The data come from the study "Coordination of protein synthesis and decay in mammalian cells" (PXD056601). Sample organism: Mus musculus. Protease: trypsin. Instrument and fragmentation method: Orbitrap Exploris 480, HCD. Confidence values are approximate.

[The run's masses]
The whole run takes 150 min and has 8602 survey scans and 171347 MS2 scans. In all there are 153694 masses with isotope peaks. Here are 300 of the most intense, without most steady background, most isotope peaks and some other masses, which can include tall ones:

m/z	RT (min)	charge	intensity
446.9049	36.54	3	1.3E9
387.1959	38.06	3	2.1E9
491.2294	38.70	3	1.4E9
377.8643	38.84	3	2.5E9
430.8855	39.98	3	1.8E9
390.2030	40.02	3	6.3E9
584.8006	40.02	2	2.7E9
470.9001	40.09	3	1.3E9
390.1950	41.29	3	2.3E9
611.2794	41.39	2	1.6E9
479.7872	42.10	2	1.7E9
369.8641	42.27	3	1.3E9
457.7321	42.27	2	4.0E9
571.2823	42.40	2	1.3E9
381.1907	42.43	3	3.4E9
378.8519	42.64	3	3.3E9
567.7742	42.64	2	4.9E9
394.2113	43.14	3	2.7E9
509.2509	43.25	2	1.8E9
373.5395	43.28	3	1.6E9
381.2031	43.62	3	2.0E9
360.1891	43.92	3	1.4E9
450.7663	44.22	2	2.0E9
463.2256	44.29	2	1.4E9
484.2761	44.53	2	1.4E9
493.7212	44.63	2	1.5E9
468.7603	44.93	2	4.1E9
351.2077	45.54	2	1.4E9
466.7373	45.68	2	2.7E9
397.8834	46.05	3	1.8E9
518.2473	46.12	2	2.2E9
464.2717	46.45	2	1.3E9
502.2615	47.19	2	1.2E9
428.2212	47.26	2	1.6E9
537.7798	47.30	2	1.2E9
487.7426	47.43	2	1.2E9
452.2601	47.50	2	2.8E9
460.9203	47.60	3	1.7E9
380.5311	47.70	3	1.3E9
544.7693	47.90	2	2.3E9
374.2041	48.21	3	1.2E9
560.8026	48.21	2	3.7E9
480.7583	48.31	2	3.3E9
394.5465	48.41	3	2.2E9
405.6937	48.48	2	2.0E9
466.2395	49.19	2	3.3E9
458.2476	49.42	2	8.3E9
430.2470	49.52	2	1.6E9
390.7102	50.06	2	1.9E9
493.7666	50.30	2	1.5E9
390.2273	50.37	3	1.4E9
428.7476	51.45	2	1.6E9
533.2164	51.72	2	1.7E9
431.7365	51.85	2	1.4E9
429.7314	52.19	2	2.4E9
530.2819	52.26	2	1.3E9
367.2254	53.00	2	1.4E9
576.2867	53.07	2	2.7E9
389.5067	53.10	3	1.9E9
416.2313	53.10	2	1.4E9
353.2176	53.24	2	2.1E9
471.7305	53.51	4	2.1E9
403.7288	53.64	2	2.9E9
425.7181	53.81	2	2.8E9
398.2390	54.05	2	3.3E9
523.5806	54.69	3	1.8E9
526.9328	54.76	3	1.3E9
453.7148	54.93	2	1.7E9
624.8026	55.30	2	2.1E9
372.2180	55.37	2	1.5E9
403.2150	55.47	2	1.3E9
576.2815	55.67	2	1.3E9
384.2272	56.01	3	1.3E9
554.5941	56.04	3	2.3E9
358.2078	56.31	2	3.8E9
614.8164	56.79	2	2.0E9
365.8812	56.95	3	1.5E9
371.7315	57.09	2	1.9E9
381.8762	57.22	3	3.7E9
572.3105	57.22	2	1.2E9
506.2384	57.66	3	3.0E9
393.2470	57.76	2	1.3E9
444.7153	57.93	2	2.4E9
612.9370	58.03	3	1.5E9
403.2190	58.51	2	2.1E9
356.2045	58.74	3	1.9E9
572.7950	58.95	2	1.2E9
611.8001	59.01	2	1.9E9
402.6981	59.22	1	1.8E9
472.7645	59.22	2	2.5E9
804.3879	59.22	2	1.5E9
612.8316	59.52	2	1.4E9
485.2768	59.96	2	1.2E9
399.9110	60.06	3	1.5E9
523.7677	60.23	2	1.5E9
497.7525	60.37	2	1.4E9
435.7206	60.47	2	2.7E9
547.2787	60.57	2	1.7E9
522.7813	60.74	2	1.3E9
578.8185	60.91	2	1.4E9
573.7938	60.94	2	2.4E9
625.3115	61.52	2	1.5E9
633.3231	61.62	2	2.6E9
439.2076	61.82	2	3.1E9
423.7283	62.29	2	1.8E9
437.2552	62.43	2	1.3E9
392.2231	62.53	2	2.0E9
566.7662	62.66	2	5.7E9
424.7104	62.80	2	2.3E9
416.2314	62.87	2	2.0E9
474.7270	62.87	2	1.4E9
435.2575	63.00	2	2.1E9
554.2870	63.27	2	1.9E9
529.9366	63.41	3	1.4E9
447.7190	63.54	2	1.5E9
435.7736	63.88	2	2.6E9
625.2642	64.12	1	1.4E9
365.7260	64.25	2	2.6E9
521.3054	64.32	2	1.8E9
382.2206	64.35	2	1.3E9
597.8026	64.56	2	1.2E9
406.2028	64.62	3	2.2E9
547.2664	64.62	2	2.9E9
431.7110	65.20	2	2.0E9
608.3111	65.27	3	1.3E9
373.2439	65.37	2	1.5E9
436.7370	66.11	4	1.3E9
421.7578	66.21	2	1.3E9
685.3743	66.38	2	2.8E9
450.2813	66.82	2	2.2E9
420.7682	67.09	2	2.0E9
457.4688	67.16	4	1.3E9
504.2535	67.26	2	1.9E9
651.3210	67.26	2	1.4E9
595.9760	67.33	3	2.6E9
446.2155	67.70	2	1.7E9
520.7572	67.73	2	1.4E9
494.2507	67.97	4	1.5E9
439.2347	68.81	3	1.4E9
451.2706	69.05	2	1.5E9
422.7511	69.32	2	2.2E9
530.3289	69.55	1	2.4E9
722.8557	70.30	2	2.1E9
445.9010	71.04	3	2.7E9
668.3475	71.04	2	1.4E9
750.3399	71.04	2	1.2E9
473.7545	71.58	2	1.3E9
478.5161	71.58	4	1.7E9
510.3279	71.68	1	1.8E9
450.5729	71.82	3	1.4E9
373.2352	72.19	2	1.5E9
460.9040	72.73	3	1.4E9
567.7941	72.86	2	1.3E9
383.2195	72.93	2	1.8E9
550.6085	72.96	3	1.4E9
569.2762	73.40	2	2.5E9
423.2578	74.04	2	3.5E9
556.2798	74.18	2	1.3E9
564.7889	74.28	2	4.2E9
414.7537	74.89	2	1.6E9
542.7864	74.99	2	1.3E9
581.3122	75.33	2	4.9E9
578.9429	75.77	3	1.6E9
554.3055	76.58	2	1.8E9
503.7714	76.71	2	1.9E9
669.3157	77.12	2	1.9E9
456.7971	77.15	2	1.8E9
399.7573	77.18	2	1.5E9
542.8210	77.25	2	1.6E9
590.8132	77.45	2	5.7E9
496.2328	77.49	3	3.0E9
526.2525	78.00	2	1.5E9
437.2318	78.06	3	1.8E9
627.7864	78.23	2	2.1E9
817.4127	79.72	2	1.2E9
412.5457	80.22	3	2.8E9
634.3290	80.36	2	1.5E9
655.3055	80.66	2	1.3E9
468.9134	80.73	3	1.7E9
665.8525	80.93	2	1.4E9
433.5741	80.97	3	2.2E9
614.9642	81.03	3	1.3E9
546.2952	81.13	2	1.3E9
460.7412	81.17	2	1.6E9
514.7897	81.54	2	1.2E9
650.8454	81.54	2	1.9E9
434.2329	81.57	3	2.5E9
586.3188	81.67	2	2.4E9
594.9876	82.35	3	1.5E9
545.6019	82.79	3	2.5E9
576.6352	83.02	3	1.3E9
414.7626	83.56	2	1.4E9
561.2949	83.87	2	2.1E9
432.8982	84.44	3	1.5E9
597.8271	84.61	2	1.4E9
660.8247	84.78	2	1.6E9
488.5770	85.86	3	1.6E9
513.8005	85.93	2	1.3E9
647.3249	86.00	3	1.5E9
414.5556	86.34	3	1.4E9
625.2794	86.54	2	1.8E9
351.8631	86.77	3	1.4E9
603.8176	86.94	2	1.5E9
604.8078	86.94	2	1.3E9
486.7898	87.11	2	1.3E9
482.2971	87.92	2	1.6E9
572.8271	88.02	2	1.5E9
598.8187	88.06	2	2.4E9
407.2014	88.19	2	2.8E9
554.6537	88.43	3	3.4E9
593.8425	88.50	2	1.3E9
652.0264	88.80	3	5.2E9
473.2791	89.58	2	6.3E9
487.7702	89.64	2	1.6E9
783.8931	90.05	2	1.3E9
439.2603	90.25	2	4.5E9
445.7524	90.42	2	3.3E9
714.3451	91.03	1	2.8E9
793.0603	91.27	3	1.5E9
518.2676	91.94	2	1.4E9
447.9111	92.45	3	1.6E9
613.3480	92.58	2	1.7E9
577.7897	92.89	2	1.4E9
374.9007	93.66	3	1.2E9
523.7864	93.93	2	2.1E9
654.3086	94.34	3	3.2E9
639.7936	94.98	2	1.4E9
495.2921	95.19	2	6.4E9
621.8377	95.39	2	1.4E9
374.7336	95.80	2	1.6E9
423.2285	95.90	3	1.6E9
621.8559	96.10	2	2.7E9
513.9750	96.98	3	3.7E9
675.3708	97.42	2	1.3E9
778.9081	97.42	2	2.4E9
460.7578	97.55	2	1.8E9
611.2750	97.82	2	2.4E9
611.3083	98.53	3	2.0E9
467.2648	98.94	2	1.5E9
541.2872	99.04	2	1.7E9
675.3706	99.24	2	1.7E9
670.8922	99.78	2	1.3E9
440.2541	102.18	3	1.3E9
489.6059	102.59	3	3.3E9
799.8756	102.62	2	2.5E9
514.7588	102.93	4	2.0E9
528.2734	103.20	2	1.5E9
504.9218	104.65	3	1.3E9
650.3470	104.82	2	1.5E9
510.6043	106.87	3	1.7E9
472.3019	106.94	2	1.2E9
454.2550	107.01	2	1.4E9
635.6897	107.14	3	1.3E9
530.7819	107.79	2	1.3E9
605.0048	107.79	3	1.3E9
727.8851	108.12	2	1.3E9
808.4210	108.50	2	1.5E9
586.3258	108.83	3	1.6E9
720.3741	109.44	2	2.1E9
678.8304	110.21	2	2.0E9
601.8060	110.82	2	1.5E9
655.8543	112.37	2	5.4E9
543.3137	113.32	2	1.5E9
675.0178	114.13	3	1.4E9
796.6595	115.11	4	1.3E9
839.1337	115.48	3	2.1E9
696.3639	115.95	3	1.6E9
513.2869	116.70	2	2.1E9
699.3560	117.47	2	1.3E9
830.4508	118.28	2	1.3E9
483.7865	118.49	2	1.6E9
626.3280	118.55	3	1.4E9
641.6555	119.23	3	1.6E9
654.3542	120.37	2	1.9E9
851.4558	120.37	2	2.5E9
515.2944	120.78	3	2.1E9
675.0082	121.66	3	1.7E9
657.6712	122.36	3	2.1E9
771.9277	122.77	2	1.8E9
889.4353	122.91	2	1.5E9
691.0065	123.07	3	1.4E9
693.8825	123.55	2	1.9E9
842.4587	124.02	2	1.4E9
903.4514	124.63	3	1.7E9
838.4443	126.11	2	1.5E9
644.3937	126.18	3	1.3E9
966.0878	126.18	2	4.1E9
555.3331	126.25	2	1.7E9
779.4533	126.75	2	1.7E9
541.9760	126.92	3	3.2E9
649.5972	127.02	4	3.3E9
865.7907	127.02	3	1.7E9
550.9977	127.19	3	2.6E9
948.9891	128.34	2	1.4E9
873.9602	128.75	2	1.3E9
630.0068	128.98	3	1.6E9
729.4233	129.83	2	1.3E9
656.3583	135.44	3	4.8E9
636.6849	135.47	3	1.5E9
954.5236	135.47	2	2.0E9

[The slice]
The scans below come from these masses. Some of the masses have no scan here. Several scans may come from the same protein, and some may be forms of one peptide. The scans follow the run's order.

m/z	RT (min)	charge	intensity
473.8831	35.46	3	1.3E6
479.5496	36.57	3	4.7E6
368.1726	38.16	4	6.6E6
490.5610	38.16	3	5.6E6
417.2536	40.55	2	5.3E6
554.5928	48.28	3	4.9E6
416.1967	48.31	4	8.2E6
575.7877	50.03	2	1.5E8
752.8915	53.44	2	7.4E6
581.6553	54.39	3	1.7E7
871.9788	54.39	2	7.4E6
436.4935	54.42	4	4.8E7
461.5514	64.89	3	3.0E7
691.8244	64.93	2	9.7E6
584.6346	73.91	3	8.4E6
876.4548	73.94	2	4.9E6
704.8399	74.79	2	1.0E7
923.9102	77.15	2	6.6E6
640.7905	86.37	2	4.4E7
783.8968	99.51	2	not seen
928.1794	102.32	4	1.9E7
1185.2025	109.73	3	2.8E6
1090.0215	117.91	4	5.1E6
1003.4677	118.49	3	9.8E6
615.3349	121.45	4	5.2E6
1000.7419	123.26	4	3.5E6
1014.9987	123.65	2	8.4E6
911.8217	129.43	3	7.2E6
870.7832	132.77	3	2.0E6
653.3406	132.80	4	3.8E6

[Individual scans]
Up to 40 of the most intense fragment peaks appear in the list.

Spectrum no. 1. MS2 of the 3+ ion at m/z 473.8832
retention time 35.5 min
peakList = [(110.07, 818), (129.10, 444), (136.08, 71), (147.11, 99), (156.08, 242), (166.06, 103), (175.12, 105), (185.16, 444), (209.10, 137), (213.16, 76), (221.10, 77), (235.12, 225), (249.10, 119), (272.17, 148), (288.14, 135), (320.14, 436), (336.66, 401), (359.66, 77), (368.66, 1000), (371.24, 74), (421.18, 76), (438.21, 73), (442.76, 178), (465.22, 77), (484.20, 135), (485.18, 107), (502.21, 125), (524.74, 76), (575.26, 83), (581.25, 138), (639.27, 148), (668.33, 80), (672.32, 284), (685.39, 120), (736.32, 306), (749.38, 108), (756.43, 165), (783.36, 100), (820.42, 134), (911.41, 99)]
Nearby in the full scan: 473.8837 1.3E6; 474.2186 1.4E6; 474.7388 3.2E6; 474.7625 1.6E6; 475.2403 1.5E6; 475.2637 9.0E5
Possible identities: {"HAYHQDC[Carbamidomethyl]HVPR": 0.99}
From: PHD finger protein 1 (Phf1, Q9Z1B8)
Assigned peaks: {"H immonium": 110.07, "y2": 272.17, "b2": 209.10, "y1": 175.12, "y6": 783.36, "y7": 911.41, "y5": 668.33, "y8²⁺": 524.74, "y3": 371.24, "Y immonium": 136.08}

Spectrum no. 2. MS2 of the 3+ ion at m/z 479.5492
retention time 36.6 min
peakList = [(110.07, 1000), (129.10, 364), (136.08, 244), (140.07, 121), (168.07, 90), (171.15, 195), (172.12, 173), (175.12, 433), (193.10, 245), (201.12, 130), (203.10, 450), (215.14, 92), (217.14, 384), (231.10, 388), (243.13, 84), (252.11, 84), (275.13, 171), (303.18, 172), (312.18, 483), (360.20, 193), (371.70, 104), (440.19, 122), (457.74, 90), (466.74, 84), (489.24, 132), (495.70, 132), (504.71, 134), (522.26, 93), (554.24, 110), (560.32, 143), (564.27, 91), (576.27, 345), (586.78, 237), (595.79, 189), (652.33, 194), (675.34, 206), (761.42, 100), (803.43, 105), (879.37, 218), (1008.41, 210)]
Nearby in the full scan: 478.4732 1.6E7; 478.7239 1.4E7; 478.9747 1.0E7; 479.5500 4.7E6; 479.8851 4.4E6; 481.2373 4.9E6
Possible identities: {"TEVVEGEEHDHR": 0.99}
From: Kinesin-like protein KIF14 (Kif14, L0N7N1)
Assigned peaks: {"H immonium": 110.07, "y2": 312.18, "a2": 203.10, "y1": 175.12, "b2": 231.10, "y7": 879.37, "y8": 1008.41, "y8²⁺": 504.71, "y8-H2O²⁺": 495.70, "y7²⁺": 440.19, "y9²⁺": 554.24}

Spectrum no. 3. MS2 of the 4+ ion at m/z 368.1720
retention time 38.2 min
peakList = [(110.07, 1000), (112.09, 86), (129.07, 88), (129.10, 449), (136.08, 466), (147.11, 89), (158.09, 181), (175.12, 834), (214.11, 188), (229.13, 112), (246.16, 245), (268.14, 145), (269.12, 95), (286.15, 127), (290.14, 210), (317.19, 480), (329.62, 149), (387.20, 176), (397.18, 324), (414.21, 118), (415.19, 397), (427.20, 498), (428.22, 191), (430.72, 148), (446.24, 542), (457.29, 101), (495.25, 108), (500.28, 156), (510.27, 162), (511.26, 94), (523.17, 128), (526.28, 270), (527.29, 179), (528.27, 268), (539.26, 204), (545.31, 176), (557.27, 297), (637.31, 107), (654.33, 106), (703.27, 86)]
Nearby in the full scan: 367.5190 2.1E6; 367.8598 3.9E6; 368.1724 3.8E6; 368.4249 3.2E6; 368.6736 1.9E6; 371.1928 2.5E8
Possible identities: {"LQNHC[Carbamidomethyl]YQVHDR": 0.99}
From: Non-structural maintenance of chromosomes element 1 homolog (Nsmce1, Q9D720)
Assigned peaks: {"H immonium": 110.07, "y1": 175.12, "y3": 427.20, "Y immonium": 136.08, "y4": 526.28, "y2": 290.14, "y3²⁺": 214.11, "y1-NH3": 158.09, "y5-NH3": 637.31, "y5": 654.33, "R-NH3 immonium": 112.09}
Looks chimeric with: ERELQEAAR (3+, m/z 367.86): y2 246.16, b2 286.15, y3 317.19, b3 415.19, y4 446.24, b4 528.27

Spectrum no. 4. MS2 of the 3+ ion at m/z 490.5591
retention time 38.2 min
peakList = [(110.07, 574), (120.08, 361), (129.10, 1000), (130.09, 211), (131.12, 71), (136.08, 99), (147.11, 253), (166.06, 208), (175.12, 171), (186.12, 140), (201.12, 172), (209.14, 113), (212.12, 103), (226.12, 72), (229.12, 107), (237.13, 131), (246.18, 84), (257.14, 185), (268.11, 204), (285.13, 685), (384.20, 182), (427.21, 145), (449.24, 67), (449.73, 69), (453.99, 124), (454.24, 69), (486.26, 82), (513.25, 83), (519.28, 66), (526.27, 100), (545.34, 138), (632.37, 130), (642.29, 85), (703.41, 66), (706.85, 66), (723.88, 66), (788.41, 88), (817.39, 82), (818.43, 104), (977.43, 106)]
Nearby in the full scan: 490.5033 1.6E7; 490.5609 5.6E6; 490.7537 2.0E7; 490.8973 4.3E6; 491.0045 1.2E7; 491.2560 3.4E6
The same neutral mass as scan 3, in a different charge state and at about the same time. Shared peaks include scan 3's y1, y3 and y4.
Possible identities: {"LQNHC[Carbamidomethyl]YQVHDR": 0.99}
From: Non-structural maintenance of chromosomes element 1 homolog (Nsmce1, Q9D720)
Assigned peaks: {"H immonium": 110.07, "y1": 175.12, "y3": 427.21, "y7": 977.43, "y4": 526.27, "Y immonium": 136.08, "y6": 817.39}

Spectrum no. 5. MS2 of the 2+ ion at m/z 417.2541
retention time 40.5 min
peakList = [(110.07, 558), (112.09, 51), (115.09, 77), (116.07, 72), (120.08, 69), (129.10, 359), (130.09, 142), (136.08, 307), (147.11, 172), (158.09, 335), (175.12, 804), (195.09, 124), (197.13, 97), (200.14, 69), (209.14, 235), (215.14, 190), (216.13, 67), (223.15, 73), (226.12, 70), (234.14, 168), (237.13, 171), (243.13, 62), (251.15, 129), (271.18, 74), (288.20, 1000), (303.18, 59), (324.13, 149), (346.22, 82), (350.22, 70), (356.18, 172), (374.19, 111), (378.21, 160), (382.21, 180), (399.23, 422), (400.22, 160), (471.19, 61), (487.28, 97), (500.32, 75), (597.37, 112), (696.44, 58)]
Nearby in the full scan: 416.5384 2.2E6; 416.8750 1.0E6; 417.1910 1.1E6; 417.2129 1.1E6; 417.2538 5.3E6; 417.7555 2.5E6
Possible identities: {"HVHLLSK": 0.99}
From: 1-phosphatidylinositol 4,5-bisphosphate phosphodiesterase delta-1 (Plcd1, Q8R3B1)
Assigned peaks: {"H immonium": 110.07, "y1-H2O": 129.10, "a2": 209.14, "y1": 147.11, "b3-H2O": 356.18, "b2": 237.13, "y2": 234.14, "y1-NH3": 130.09, "y5": 597.37, "b3": 374.19, "b4": 487.28, "VHL internal": 350.22, "y2-H2O": 216.13, "y6": 696.44}

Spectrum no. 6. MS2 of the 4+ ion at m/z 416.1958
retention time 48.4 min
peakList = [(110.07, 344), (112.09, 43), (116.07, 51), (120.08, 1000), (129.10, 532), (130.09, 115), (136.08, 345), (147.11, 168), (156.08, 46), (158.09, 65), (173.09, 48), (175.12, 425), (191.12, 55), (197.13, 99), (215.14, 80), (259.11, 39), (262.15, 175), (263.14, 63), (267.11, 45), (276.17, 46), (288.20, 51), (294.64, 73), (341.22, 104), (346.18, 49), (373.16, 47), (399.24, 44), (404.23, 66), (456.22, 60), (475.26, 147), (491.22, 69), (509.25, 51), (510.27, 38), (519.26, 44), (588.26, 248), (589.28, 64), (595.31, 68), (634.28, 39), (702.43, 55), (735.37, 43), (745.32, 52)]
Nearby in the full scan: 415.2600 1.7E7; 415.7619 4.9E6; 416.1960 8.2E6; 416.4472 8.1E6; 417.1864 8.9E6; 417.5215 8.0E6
Possible identities: {"FAEEHNFAKPNDSR": 0.90}
From: Probable tRNA(His) guanylyltransferase (Thg1l, Q9CY52)
Assigned peaks: {"F immonium": 120.08, "y1": 175.12, "H immonium": 110.07, "y2": 262.15, "y5²⁺": 294.64, "y4": 491.22, "y1-NH3": 158.09, "y7³⁺": 263.14, "a2": 191.12, "EH internal": 267.11, "R-NH3 immonium": 112.09}

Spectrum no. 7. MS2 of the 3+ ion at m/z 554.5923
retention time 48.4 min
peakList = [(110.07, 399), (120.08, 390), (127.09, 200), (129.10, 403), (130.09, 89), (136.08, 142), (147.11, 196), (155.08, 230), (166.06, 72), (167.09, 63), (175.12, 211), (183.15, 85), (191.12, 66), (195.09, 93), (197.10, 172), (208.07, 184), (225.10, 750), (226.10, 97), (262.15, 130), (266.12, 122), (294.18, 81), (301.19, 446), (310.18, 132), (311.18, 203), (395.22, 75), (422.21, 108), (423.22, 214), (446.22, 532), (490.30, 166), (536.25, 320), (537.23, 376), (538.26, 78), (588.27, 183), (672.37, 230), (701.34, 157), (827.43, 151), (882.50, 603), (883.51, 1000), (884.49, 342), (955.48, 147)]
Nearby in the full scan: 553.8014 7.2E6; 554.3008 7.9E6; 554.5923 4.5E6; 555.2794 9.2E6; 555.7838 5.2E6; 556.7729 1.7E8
Possible identities: {"FAEEHNFAKPNDSR": 0.60}
From: Probable tRNA(His) guanylyltransferase (Thg1l, Q9CY52), if the peptide is right
Assigned peaks: {"H immonium": 110.07, "F immonium": 120.08, "y1": 175.12, "y5": 588.27, "y2": 262.15, "a2": 191.12}

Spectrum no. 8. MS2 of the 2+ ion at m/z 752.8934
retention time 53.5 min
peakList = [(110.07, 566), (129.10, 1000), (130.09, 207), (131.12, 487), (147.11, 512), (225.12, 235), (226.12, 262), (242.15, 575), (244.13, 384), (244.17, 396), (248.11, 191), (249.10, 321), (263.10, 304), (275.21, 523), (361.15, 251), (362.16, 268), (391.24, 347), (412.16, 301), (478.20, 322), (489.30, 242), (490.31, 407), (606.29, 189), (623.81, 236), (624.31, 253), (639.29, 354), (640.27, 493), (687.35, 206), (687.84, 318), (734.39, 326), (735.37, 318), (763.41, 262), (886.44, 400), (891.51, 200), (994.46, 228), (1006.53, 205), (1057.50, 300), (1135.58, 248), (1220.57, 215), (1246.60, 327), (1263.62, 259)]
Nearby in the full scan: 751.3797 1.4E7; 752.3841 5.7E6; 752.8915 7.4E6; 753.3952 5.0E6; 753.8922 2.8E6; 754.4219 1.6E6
Possible identities: {"LQQEDKFQNNLK": 0.99}
From: Nucleotide exchange factor SIL1 (Sil1, Q9EPK6)
Assigned peaks: {"y1-H2O": 129.10, "b2": 242.15, "y1": 147.11, "y10-NH3": 1246.60, "y11-NH3²⁺": 687.84, "y6": 763.41, "y10": 1263.62, "y10-NH3²⁺ iso1": 624.31, "y9": 1135.58, "y10-NH3²⁺": 623.81, "b2-NH3": 225.12, "y1-NH3": 130.09, "y11-H2O²⁺": 687.35, "y8": 1006.53, "y7": 891.51}

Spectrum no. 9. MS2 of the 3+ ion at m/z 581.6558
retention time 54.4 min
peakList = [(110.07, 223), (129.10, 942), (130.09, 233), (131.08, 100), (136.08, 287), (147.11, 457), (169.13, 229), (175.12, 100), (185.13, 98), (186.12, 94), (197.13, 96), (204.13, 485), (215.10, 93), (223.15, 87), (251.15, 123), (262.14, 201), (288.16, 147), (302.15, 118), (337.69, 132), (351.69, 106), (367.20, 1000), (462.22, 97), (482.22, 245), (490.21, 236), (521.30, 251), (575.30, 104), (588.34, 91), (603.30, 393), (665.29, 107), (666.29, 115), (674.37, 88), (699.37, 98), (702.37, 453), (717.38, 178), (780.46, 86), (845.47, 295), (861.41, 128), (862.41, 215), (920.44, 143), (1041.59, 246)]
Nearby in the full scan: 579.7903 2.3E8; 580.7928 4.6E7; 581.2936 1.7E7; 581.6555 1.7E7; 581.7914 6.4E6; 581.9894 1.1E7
Possible identities: {"SAGHHLVPVKENLVDK": 0.99}
From: Xaa-Pro aminopeptidase 1 (Xpnpep1, Q6P1B1)
Assigned peaks: {"y1-H2O": 129.10, "y1": 147.11, "b7": 702.37, "b6": 603.30, "y7": 845.47, "y9²⁺": 521.30, "y9": 1041.59, "b5": 490.21, "y1-NH3": 130.09, "VP-CO internal": 169.13, "H immonium": 110.07, "y2": 262.14, "y6": 717.38, "HL internal": 251.15, "b6²⁺": 302.15, "b7²⁺": 351.69, "a6": 575.30, "a2": 131.08, "y6-H2O": 699.37, "a5": 462.22, "VP internal": 197.13, "VD internal": 215.10, "y5": 588.34, "a7": 674.37, "HL-CO internal": 223.15}

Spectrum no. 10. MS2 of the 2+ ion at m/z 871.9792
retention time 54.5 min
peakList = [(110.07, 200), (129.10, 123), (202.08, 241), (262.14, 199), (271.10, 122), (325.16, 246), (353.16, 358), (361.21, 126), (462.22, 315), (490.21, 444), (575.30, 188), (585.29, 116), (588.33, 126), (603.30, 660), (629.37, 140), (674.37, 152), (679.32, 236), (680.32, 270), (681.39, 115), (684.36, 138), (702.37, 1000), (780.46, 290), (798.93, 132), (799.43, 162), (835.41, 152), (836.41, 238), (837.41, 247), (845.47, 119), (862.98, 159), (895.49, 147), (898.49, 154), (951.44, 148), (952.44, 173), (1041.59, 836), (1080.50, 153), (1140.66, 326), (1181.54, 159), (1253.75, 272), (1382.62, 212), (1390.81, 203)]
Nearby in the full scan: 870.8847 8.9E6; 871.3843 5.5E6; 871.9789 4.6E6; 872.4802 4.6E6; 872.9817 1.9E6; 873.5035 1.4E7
The same neutral mass as scan 9, in a different charge state and at about the same time. Recurring here: scan 9's b5, b6, b7, y2, y5, y7 and y9.
Possible identities: {"SAGHHLVPVKENLVDK": 0.99}
From: Xaa-Pro aminopeptidase 1 (Xpnpep1, Q6P1B1)
Assigned peaks: {"b7": 702.37, "y9": 1041.59, "b6": 603.30, "b5": 490.21, "b4": 353.16, "y10": 1140.66, "a5": 462.22, "y11": 1253.75, "a4": 325.16, "y12": 1390.81, "H immonium": 110.07, "y2": 262.14, "a6": 575.30, "b8": 799.43, "precursor-H2O²⁺": 862.98, "b9": 898.49, "a7": 674.37, "b7-H2O": 684.36, "b15²⁺": 798.93, "y3": 361.21, "y5": 588.33, "y1-H2O": 129.10, "y7": 845.47, "b6-H2O": 585.29, "PVKENL internal": 681.39}

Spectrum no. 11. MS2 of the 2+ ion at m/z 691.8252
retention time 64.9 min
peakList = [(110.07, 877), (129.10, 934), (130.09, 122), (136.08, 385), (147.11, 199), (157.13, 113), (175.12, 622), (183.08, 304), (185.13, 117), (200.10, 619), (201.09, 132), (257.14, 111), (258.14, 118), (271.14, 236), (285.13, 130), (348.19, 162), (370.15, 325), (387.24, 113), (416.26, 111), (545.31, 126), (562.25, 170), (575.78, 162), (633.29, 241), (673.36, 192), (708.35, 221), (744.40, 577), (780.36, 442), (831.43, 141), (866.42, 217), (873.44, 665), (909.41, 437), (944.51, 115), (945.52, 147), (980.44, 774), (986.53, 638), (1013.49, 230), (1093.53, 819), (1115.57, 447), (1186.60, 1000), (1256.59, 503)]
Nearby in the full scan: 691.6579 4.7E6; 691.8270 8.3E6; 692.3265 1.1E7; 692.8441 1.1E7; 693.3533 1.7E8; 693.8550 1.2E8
Possible identities: {"TMHFGTPTAYEK": 0.90}
From: Xaa-Pro aminopeptidase 1 (Xpnpep1, Q6P1B1)
Assigned peaks: {"y1-H2O": 129.10, "H immonium": 110.07, "Y immonium": 136.08, "b3": 370.15, "y9": 1013.49, "y6": 708.35, "y8": 866.42, "y1": 147.11, "y10²⁺": 575.78, "y1-NH3": 130.09, "y2-H2O": 258.14}

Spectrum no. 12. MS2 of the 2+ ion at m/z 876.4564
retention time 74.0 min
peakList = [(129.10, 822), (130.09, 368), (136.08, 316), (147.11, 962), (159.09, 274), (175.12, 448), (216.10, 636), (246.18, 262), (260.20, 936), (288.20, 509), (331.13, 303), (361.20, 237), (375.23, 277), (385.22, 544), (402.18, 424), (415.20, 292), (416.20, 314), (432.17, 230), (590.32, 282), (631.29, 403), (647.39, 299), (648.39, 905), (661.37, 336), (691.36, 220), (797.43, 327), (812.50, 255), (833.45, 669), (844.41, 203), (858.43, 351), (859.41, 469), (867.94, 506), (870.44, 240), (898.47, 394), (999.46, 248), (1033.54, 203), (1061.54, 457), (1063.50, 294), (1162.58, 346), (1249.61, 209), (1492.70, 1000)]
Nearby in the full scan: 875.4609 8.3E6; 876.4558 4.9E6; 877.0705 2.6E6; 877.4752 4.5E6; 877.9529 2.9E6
Possible identities: {"RLDINANTYTSQDLK": 0.90}
From: Nucleotide exchange factor SIL1 (Sil1, Q9EPK6)
Assigned peaks: {"b13": 1492.70, "y1": 147.11, "y2": 260.20, "y1-H2O": 129.10, "NT internal": 216.10, "b3": 385.22, "precursor-NH3²⁺": 867.94, "b9": 1061.54, "b8": 898.47, "y1-NH3": 130.09, "b10": 1162.58, "b7": 797.43, "Y immonium": 136.08, "SQD internal": 331.13, "y5": 590.32, "y3": 375.23, "TSQD internal": 432.17, "y6": 691.36, "b11": 1249.61, "a9": 1033.54}

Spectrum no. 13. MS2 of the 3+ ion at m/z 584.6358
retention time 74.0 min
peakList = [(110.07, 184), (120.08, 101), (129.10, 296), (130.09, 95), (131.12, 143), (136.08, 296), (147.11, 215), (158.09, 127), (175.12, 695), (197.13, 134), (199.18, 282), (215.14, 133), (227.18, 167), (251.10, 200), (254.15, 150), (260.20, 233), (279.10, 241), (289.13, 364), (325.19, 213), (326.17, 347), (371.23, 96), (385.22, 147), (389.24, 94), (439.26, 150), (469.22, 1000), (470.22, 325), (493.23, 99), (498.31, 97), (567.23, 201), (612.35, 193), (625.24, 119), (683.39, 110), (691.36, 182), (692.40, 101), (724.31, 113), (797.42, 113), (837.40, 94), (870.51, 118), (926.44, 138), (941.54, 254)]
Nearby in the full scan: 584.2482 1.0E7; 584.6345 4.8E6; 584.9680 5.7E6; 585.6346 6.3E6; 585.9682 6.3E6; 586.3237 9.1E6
The same neutral mass as scan 12, at another charge and at about the same time. The peaks in common include scan 12's b3, b7, y1, y2 and y6.
Possible identities: {"RLDINANTYTSQDLK": 0.99}
From: Nucleotide exchange factor SIL1 (Sil1, Q9EPK6)
Assigned peaks: {"y1-H2O": 129.10, "Y immonium": 136.08, "y2": 260.20, "y1": 147.11, "b5": 612.35, "y6": 691.36, "b3": 385.22, "b7": 797.42, "b6": 683.39, "b4": 498.31, "y1-NH3": 130.09, "y7-NH3": 837.40}

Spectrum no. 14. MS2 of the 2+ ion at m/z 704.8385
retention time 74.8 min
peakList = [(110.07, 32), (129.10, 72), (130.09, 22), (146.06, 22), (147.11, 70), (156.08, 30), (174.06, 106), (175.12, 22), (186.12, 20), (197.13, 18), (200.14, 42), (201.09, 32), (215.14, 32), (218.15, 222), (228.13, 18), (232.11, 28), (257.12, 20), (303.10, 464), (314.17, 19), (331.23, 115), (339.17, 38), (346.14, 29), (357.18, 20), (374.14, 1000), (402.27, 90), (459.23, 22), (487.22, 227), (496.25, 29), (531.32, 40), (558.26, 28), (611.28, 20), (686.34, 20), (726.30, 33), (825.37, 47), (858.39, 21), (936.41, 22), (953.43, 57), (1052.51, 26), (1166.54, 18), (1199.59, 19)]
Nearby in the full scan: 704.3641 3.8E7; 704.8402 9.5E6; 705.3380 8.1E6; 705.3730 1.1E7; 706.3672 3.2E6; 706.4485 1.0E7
Possible identities: {"ELNVQVDDSYAR": 0.90}
From: 1-phosphatidylinositol 4,5-bisphosphate phosphodiesterase delta-1 (Plcd1, Q8R3B1)
Assigned peaks: {"y8": 953.43, "y7": 825.37, "b3-H2O": 339.17, "y6": 726.30, "a2": 215.14, "y4": 496.25, "y8-NH3": 936.41, "y1": 175.12, "y5": 611.28, "b3": 357.18, "y10": 1166.54}

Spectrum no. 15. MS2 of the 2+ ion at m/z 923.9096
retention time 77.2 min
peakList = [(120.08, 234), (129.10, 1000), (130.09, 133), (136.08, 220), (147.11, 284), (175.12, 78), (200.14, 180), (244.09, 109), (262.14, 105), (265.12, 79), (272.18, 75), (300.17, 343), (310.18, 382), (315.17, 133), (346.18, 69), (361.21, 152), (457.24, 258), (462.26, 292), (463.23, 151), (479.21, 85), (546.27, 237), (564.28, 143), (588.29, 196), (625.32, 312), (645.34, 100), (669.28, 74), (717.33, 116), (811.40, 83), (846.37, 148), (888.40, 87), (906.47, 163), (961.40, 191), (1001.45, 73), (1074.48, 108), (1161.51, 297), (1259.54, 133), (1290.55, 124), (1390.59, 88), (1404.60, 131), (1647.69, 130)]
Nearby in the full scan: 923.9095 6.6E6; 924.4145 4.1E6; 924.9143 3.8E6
Possible identities: {"AKDQNESLDEEMFYK": 0.99}
From: Fermitin family homolog 2 (Fermt2, Q8CIB5)
Assigned peaks: {"y1-H2O": 129.10, "y2": 310.18, "y9": 1161.51, "y1": 147.11, "y3": 457.24, "F immonium": 120.08, "Y immonium": 136.08, "y4": 588.29, "y7": 961.40, "b2": 200.14, "y6": 846.37, "y1-NH3": 130.09, "b11": 1259.54, "b3": 315.17, "y11": 1404.60, "y13": 1647.69, "y10": 1290.55, "y5": 717.33, "DQ internal": 244.09, "y8": 1074.48, "b12": 1390.59, "y14²⁺": 888.40, "b6-NH3": 669.28, "b9": 1001.45}

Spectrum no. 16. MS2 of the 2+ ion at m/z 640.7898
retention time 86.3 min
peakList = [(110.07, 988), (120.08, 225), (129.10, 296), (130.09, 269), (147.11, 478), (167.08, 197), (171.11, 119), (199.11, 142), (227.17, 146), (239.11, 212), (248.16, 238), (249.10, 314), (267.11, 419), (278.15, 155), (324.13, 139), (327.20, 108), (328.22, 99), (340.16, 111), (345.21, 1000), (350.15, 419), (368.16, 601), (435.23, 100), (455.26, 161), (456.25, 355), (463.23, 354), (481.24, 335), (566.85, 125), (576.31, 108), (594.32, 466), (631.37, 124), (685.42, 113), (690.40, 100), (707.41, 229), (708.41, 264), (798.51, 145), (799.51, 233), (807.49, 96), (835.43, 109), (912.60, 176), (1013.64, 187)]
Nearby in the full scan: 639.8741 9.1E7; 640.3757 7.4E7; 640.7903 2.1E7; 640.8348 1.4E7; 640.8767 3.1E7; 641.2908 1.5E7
Possible identities: {"QMDNNWTLMK": 0.60}
From: Xaa-Pro aminopeptidase 1 (Xpnpep1, Q6P1B1), if the peptide is right
Assigned peaks: {"y1": 147.11, "y1-H2O": 129.10, "y1-NH3": 130.09, "y2": 278.15}

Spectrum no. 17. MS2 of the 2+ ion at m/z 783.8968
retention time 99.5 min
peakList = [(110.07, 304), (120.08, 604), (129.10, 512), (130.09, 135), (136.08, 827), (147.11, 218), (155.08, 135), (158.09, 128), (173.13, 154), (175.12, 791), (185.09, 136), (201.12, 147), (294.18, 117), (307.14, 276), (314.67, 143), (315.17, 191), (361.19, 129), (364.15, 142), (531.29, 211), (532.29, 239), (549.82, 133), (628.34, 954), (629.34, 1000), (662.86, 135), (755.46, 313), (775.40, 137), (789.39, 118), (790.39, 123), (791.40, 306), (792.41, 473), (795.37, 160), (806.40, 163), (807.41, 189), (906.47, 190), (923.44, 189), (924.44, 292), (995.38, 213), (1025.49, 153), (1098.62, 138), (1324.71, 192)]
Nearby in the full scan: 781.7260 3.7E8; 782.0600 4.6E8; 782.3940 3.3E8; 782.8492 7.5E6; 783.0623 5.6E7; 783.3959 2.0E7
Possible identities: no confident match

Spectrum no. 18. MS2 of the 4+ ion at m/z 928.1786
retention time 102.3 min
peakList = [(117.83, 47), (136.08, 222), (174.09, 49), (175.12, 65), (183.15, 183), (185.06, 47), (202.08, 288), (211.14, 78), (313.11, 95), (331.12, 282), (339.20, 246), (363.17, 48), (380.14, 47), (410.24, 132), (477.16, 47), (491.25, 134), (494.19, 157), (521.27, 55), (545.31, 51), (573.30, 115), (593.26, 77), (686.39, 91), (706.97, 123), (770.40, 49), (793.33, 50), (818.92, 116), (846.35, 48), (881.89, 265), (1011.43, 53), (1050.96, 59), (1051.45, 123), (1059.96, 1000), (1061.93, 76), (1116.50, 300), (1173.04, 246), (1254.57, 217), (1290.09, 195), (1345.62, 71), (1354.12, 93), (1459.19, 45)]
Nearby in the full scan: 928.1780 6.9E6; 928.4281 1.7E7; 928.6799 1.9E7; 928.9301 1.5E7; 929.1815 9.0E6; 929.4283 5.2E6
Possible identities: {"NSEYVAEPIQAYIIPSGDAHQSEYIAPC[Carbamidomethyl]DC[Carbamidomethyl]RR": 0.90}
From: Xaa-Pro aminopeptidase 1 (Xpnpep1, Q6P1B1)
Assigned peaks: {"y18²⁺": 1059.96, "y19²⁺": 1116.50, "b2": 202.08, "b3": 331.12, "y14²⁺": 881.89, "PIQ internal": 339.20, "y20²⁺": 1173.04, "Y immonium": 136.08, "y21²⁺": 1254.57, "y22²⁺": 1290.09, "PI-CO internal": 183.15, "b4": 494.19, "y3": 491.25, "PIQA internal": 410.24, "y18-NH3²⁺": 1051.45, "y18³⁺": 706.97, "PIQAY internal": 573.30, "b3-H2O": 313.11, "y23²⁺": 1354.12, "PIQAYI internal": 686.39, "PI internal": 211.14, "b5": 593.26, "y23-NH3²⁺": 1345.62, "y1": 175.12, "y18-H2O²⁺": 1050.96, "y17²⁺": 1011.43, "b7": 793.33, "a2": 174.09, "QAY internal": 363.17, "SEY internal": 380.14, "b4-NH3": 477.16, "b2-NH3": 185.06, "y25²⁺": 1459.19}

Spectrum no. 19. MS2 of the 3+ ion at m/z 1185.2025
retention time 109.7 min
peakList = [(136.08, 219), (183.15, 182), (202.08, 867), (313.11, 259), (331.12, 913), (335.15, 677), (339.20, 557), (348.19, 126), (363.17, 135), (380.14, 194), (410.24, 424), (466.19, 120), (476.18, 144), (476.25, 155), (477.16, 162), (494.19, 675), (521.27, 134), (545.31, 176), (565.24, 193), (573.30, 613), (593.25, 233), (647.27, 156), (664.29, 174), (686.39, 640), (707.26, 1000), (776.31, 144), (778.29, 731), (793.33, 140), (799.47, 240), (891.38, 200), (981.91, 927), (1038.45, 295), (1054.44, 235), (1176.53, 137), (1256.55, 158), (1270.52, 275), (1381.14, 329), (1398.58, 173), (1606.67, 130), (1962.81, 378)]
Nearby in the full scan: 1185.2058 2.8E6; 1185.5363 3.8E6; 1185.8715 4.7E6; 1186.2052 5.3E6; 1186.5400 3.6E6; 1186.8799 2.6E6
Relative to scan 18, the neutral mass is about 156.10 Da lighter. Recurring here: scan 18's b2, b3, b4, b5 and b7. Shifted by that mass, divided by the ion's charge: scan 18's y3 to 335.15 (y2 here), y18²⁺ to 981.91 (y17²⁺ here), y19²⁺ to 1038.45 (y18²⁺ here), y21²⁺ to 1176.53 (y20²⁺ here), y25²⁺ to 1381.14 (y24²⁺ here).
Possible identities: {"NSEYVAEPIQAYIIPSGDAHQSEYIAPC[Carbamidomethyl]DC[Carbamidomethyl]R": 0.99}
From: Xaa-Pro aminopeptidase 1 (Xpnpep1, Q6P1B1)
Assigned peaks: {"y5": 707.26, "y17²⁺": 981.91, "b3": 331.12, "b2": 202.08, "y6": 778.29, "y2": 335.15, "b4": 494.19, "PIQAYI internal": 686.39, "PIQAY internal": 573.30, "PIQ internal": 339.20, "PIQA internal": 410.24, "y17": 1962.81, "y24²⁺": 1381.14, "y18²⁺": 1038.45, "y10": 1270.52, "b3-H2O": 313.11, "y8": 1054.44, "b5": 593.25, "Y immonium": 136.08, "y7": 891.38, "SEY internal": 380.14, "b6": 664.29, "y11": 1398.58, "b4-NH3": 477.16, "b6-NH3": 647.27, "IQAY internal": 476.25, "b4-H2O": 476.18, "b7-NH3": 776.31, "b7": 793.33, "y20²⁺": 1176.53, "QAY internal": 363.17, "y13": 1606.67, "AYI internal": 348.19, "a4": 466.19}

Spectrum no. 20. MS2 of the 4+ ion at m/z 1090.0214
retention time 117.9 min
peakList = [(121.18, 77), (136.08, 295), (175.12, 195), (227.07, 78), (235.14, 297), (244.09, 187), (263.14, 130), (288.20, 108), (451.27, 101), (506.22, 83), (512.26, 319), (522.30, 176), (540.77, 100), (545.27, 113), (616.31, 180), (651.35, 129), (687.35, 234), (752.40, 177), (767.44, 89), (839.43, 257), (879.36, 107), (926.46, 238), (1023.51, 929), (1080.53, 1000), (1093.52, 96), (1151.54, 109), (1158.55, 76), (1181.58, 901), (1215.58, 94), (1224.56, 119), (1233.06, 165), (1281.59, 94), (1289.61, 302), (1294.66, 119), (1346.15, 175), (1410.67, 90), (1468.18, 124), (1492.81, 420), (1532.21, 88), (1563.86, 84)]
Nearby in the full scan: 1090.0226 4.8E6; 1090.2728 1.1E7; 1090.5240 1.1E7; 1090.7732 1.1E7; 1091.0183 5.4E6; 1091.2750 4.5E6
Possible identities: {"VYQDMNQPLSHYLVSSSHNTYLLEDQLTGPSSTEAYIR": 0.99}
From: 1-phosphatidylinositol 4,5-bisphosphate phosphodiesterase delta-1 (Plcd1, Q8R3B1)
Assigned peaks: {"y10": 1080.53, "y9": 1023.51, "y11": 1181.58, "y9²⁺": 512.26, "b22²⁺": 1289.61, "a2": 235.14, "Y immonium": 136.08, "y7": 839.43, "y8": 926.46, "y1": 175.12, "QD internal": 244.09, "y6": 752.40, "y4": 522.30, "b23²⁺": 1346.15, "b21²⁺": 1233.06, "b2": 263.14, "y5": 651.35, "b25²⁺": 1468.18, "b21-NH3²⁺": 1224.56, "y12": 1294.66, "b20²⁺": 1151.54, "y2": 288.20, "b7": 879.36, "y3": 451.27, "y10²⁺": 540.77, "b24²⁺": 1410.67, "b26²⁺": 1532.21, "b4": 506.22}

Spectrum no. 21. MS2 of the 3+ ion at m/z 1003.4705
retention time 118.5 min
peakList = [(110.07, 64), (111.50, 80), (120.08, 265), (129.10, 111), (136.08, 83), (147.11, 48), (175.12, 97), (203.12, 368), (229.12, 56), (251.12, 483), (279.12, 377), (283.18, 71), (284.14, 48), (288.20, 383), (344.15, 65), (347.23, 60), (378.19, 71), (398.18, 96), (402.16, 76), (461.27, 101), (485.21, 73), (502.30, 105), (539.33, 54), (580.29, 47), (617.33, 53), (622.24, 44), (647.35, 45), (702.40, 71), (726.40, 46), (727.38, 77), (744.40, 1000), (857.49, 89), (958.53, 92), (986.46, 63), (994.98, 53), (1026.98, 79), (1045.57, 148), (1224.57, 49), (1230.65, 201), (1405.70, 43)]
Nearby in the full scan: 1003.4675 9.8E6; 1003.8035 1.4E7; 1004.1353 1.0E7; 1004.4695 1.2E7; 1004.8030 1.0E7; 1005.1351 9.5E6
Possible identities: {"FMVEDYDSSSKNDFIGQSTIPWNSLK": 0.90}
From: 1-phosphatidylinositol 4,5-bisphosphate phosphodiesterase delta-1 (Plcd1, Q8R3B1)
Assigned peaks: {"y6": 744.40, "a2": 251.12, "b2": 279.12, "F immonium": 120.08, "y11": 1230.65, "y9": 1045.57, "y1-H2O": 129.10, "y4": 461.27, "PWN internal": 398.18, "y8": 958.53, "y7": 857.49, "Y immonium": 136.08, "y6-NH3": 727.38, "PWNS internal": 485.21, "b3": 378.19, "VED internal": 344.15, "y3": 347.23, "VE internal": 229.12, "y1": 147.11, "PW internal": 284.14, "y5": 647.35}

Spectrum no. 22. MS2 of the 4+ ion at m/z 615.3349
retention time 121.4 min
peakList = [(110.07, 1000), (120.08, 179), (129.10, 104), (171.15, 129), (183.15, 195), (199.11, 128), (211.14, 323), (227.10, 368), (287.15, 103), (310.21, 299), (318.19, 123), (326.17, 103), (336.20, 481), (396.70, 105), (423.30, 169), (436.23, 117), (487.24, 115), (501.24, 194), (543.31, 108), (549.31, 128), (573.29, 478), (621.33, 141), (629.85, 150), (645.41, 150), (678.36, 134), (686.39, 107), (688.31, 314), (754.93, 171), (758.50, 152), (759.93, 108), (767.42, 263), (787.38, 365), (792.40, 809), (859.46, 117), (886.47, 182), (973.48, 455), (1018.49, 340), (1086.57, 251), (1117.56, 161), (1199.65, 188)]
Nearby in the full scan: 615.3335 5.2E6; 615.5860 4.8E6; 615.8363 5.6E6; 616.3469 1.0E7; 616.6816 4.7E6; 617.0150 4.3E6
Possible identities: {"NTLDLIAPSPADVQHWVQGLRK": 0.60}
From: 1-phosphatidylinositol 4,5-bisphosphate phosphodiesterase delta-1 (Plcd1, Q8R3B1), if the peptide is right
Assigned peaks: {"H immonium": 110.07, "y13²⁺": 767.42, "y16-NH3²⁺": 886.47, "y15²⁺": 859.46, "y1-H2O": 129.10}

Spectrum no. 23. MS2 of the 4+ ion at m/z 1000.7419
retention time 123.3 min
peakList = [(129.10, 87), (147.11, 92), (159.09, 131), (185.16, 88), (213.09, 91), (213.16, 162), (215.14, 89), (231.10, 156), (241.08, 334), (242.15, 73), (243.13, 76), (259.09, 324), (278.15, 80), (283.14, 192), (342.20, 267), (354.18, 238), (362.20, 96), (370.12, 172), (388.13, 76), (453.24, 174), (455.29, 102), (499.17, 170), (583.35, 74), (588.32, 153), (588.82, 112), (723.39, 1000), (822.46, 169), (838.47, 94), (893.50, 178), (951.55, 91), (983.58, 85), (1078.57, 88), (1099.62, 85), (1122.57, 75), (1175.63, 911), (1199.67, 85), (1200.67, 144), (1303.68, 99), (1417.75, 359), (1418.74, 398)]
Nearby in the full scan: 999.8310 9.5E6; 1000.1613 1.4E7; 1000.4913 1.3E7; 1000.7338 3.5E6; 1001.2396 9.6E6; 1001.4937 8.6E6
Possible identities: {"EEEELDTEILEVFHPTQEWQTLQPGQAVPAGSHVR": 0.90}
From: Nucleotide exchange factor SIL1 (Sil1, Q9EPK6)
Assigned peaks: {"y7": 723.39, "y12": 1175.63, "b2-H2O": 241.08, "b2": 259.09, "LEV internal": 342.20, "PGQA internal": 354.18, "QPG internal": 283.14, "y9": 893.50, "PGQAV internal": 453.24, "b3-H2O": 370.12, "b4-H2O": 499.17, "y8": 822.46, "a2": 231.10, "y12²⁺": 588.32, "W immonium": 159.09, "ILEV internal": 455.29, "y13": 1303.68, "y7²⁺": 362.20, "TL internal": 215.14, "y11": 1078.57, "y5²⁺": 278.15, "b3": 388.13, "EL internal": 243.13, "LQ internal": 242.15}

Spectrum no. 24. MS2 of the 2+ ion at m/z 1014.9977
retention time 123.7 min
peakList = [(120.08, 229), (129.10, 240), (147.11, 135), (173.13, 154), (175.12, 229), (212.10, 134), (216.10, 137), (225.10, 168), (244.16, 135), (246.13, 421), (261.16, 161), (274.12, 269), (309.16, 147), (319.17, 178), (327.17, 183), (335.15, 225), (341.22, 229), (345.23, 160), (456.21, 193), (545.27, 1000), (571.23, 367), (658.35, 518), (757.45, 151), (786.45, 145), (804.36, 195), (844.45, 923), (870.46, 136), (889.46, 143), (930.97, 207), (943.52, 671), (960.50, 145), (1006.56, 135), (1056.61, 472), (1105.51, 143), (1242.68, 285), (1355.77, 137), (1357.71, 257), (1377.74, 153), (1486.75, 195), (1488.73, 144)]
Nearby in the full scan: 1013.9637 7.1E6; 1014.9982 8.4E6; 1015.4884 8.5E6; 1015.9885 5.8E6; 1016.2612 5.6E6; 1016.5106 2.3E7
Possible identities: {"DTPTQEDWLVSVLPEGSR": 0.99}
From: Xaa-Pro aminopeptidase 1 (Xpnpep1, Q6P1B1)
Assigned peaks: {"y5": 545.27, "y8": 844.45, "y9": 943.52, "y6": 658.35, "y10": 1056.61, "PTQED internal": 571.23, "y11": 1242.68, "y12": 1357.71, "y1": 175.12, "y13": 1486.75, "PTQE internal": 456.21, "PTQ internal": 327.17, "y3": 319.17, "PTQ-H2O internal": 309.16}

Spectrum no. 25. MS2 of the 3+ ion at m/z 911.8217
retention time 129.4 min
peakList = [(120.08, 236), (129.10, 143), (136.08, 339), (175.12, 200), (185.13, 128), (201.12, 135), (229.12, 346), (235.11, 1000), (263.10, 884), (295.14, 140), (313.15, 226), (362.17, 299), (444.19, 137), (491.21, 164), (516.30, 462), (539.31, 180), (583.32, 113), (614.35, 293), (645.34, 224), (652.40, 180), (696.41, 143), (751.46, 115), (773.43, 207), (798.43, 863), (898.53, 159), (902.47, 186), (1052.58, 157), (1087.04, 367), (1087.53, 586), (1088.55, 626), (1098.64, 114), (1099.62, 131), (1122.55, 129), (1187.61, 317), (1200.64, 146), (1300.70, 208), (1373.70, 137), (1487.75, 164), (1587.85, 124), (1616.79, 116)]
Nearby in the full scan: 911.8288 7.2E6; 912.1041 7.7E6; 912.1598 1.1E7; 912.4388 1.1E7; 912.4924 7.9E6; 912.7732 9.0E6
Possible identities: {"AILGPMLLDQPLDGVTTSLPSPEQLK": 0.90}
From: 1-phosphatidylinositol 4,5-bisphosphate phosphodiesterase delta-1 (Plcd1, Q8R3B1)
Assigned peaks: {"y7": 798.43, "y5": 614.35, "b10": 1052.58, "y11": 1200.64, "y1-H2O": 129.10, "b7": 696.41, "b2": 185.13, "b6": 583.32}
Looks chimeric with: DFVEAPSQMLENWVWEKEPLMR (3+, m/z 912.10): y1 175.12, b2 263.10, b3 362.17, b4 491.21, y4 516.30, y5 645.34, y6 773.43, y7 902.47, y10 1373.70, y11 1487.75, y12 1616.79

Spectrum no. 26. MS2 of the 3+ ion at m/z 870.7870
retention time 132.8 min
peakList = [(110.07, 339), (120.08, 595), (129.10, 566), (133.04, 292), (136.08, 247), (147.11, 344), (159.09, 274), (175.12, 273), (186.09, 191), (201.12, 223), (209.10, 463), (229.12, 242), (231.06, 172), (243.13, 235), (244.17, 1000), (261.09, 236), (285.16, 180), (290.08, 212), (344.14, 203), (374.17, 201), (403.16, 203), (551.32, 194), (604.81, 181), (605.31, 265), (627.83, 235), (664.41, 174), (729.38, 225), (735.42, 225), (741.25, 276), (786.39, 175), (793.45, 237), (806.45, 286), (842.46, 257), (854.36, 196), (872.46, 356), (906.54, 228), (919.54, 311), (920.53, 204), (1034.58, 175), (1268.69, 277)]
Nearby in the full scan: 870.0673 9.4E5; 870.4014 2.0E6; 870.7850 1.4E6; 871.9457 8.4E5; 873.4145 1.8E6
Possible identities: {"AHIKDAVALC[Carbamidomethyl]ELFNWLEQEVPK": 0.90}
From: Xaa-Pro aminopeptidase 1 (Xpnpep1, Q6P1B1)
Assigned peaks: {"y2": 244.17, "F immonium": 120.08, "y1-H2O": 129.10, "b2": 209.10, "y1": 147.11, "H immonium": 110.07, "b9": 919.54, "C(cam) immonium": 133.04, "b8": 806.45, "W immonium": 159.09, "b11²⁺ iso1": 605.31, "y7": 842.46, "EV internal": 229.12, "EL internal": 243.13, "y6": 729.38, "b7": 735.42, "EV-CO internal": 201.12, "C[Carbamidomethyl]E internal": 290.08, "LC[Carbamidomethyl]E internal": 403.16, "b11²⁺": 604.81}

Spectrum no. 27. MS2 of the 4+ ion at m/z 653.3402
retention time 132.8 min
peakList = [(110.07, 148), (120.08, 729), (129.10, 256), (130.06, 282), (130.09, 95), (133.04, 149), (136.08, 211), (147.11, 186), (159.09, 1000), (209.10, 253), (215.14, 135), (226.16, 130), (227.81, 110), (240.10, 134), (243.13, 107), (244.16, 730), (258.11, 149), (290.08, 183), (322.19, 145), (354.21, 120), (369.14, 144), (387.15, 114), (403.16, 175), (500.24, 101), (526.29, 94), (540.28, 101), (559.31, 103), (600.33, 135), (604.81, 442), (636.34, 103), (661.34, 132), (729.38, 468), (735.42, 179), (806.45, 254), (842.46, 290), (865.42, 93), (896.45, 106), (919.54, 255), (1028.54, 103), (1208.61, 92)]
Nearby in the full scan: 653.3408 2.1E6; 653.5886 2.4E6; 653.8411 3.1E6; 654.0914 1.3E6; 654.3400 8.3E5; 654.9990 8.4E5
Same neutral mass as scan 26, at another charge and at about the same time. Shared peaks include that scan's b7, b8, b9, b11²⁺, y1, y2, y6 and y7.
Possible identities: {"AHIKDAVALC[Carbamidomethyl]ELFNWLEQEVPK": 0.99}
From: Xaa-Pro aminopeptidase 1 (Xpnpep1, Q6P1B1)
Assigned peaks: {"W immonium": 159.09, "y2": 244.16, "F immonium": 120.08, "y6": 729.38, "b11²⁺": 604.81, "y7": 842.46, "y1-H2O": 129.10, "b9": 919.54, "b8": 806.45, "b2": 209.10, "y1": 147.11, "C[Carbamidomethyl]E internal": 290.08, "b7": 735.42, "LC[Carbamidomethyl]E internal": 403.16, "EQ internal": 258.11, "C(cam) immonium": 133.04, "H immonium": 110.07, "b3": 322.19, "EQE-H2O internal": 369.14, "EL-CO internal": 215.14, "y5": 600.33, "EQ-H2O internal": 240.10, "b12²⁺": 661.34, "y2-H2O": 226.16, "EQE internal": 387.15, "EL internal": 243.13, "y8": 1028.54, "b6": 636.34, "LEQE internal": 500.24, "b10²⁺": 540.28, "y1-NH3": 130.09, "b11": 1208.61}

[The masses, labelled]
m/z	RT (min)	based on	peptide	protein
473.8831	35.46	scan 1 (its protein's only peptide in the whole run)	HAYHQDC[Carbamidomethyl]HVPR	Phf1 (rests on one peptide)
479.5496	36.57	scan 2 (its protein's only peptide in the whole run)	TEVVEGEEHDHR	Kif14 (rests on one peptide)
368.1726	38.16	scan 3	LQNHC[Carbamidomethyl]YQVHDR	Nsmce1
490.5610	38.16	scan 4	LQNHC[Carbamidomethyl]YQVHDR	Nsmce1
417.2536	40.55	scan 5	HVHLLSK	Plcd1
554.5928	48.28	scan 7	FAEEHNFAKPNDSR (uncertain)	Thg1l, if the peptide is right
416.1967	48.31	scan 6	FAEEHNFAKPNDSR	Thg1l
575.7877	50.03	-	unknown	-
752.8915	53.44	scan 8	LQQEDKFQNNLK	Sil1
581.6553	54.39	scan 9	SAGHHLVPVKENLVDK	Xpnpep1
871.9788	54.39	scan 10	SAGHHLVPVKENLVDK	Xpnpep1
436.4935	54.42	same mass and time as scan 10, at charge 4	SAGHHLVPVKENLVDK	Xpnpep1
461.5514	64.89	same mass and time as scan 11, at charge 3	TMHFGTPTAYEK	Xpnpep1
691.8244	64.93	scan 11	TMHFGTPTAYEK	Xpnpep1
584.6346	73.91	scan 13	RLDINANTYTSQDLK	Sil1
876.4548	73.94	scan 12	RLDINANTYTSQDLK	Sil1
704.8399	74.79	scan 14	ELNVQVDDSYAR	Plcd1
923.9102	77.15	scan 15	AKDQNESLDEEMFYK	Fermt2
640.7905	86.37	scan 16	QMDNNWTLMK (uncertain)	Xpnpep1, if the peptide is right
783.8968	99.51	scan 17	unknown	-
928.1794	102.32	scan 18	NSEYVAEPIQAYIIPSGDAHQSEYIAPC[Carbamidomethyl]DC[Carbamidomethyl]RR	Xpnpep1
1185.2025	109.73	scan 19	NSEYVAEPIQAYIIPSGDAHQSEYIAPC[Carbamidomethyl]DC[Carbamidomethyl]R	Xpnpep1
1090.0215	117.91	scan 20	VYQDMNQPLSHYLVSSSHNTYLLEDQLTGPSSTEAYIR	Plcd1
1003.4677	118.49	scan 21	FMVEDYDSSSKNDFIGQSTIPWNSLK	Plcd1
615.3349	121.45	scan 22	NTLDLIAPSPADVQHWVQGLRK (uncertain)	Plcd1, if the peptide is right
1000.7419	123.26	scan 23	EEEELDTEILEVFHPTQEWQTLQPGQAVPAGSHVR	Sil1
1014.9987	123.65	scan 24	DTPTQEDWLVSVLPEGSR	Xpnpep1
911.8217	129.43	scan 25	AILGPMLLDQPLDGVTTSLPSPEQLK	Plcd1
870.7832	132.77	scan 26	AHIKDAVALC[Carbamidomethyl]ELFNWLEQEVPK	Xpnpep1
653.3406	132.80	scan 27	AHIKDAVALC[Carbamidomethyl]ELFNWLEQEVPK	Xpnpep1

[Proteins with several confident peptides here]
- Scans 5, 14, 20, 21 and 25: 5 peptides of 1-phosphatidylinositol 4,5-bisphosphate phosphodiesterase delta-1 (Plcd1, Q8R3B1). These scans cover residues 171-182, 294-331, 407-432, 702-727 and 732-738 of its 756 residues. Scan 22 may belong here too.
- Scans 8, 12, 13 and 23: 3 peptides of Nucleotide exchange factor SIL1 (Sil1, Q9EPK6). These scans cover residues 58-92, 104-115 and 122-136 of its 465 residues.
- Scans 9, 10, 11, 18, 19, 24, 26 and 27: 6 peptides of Xaa-Pro aminopeptidase 1 (Xpnpep1, Q6P1B1). These scans cover residues 19-50, 99-116, 138-153, 333-354 and 430-441 of its 623 residues. Scan 16 may belong here too.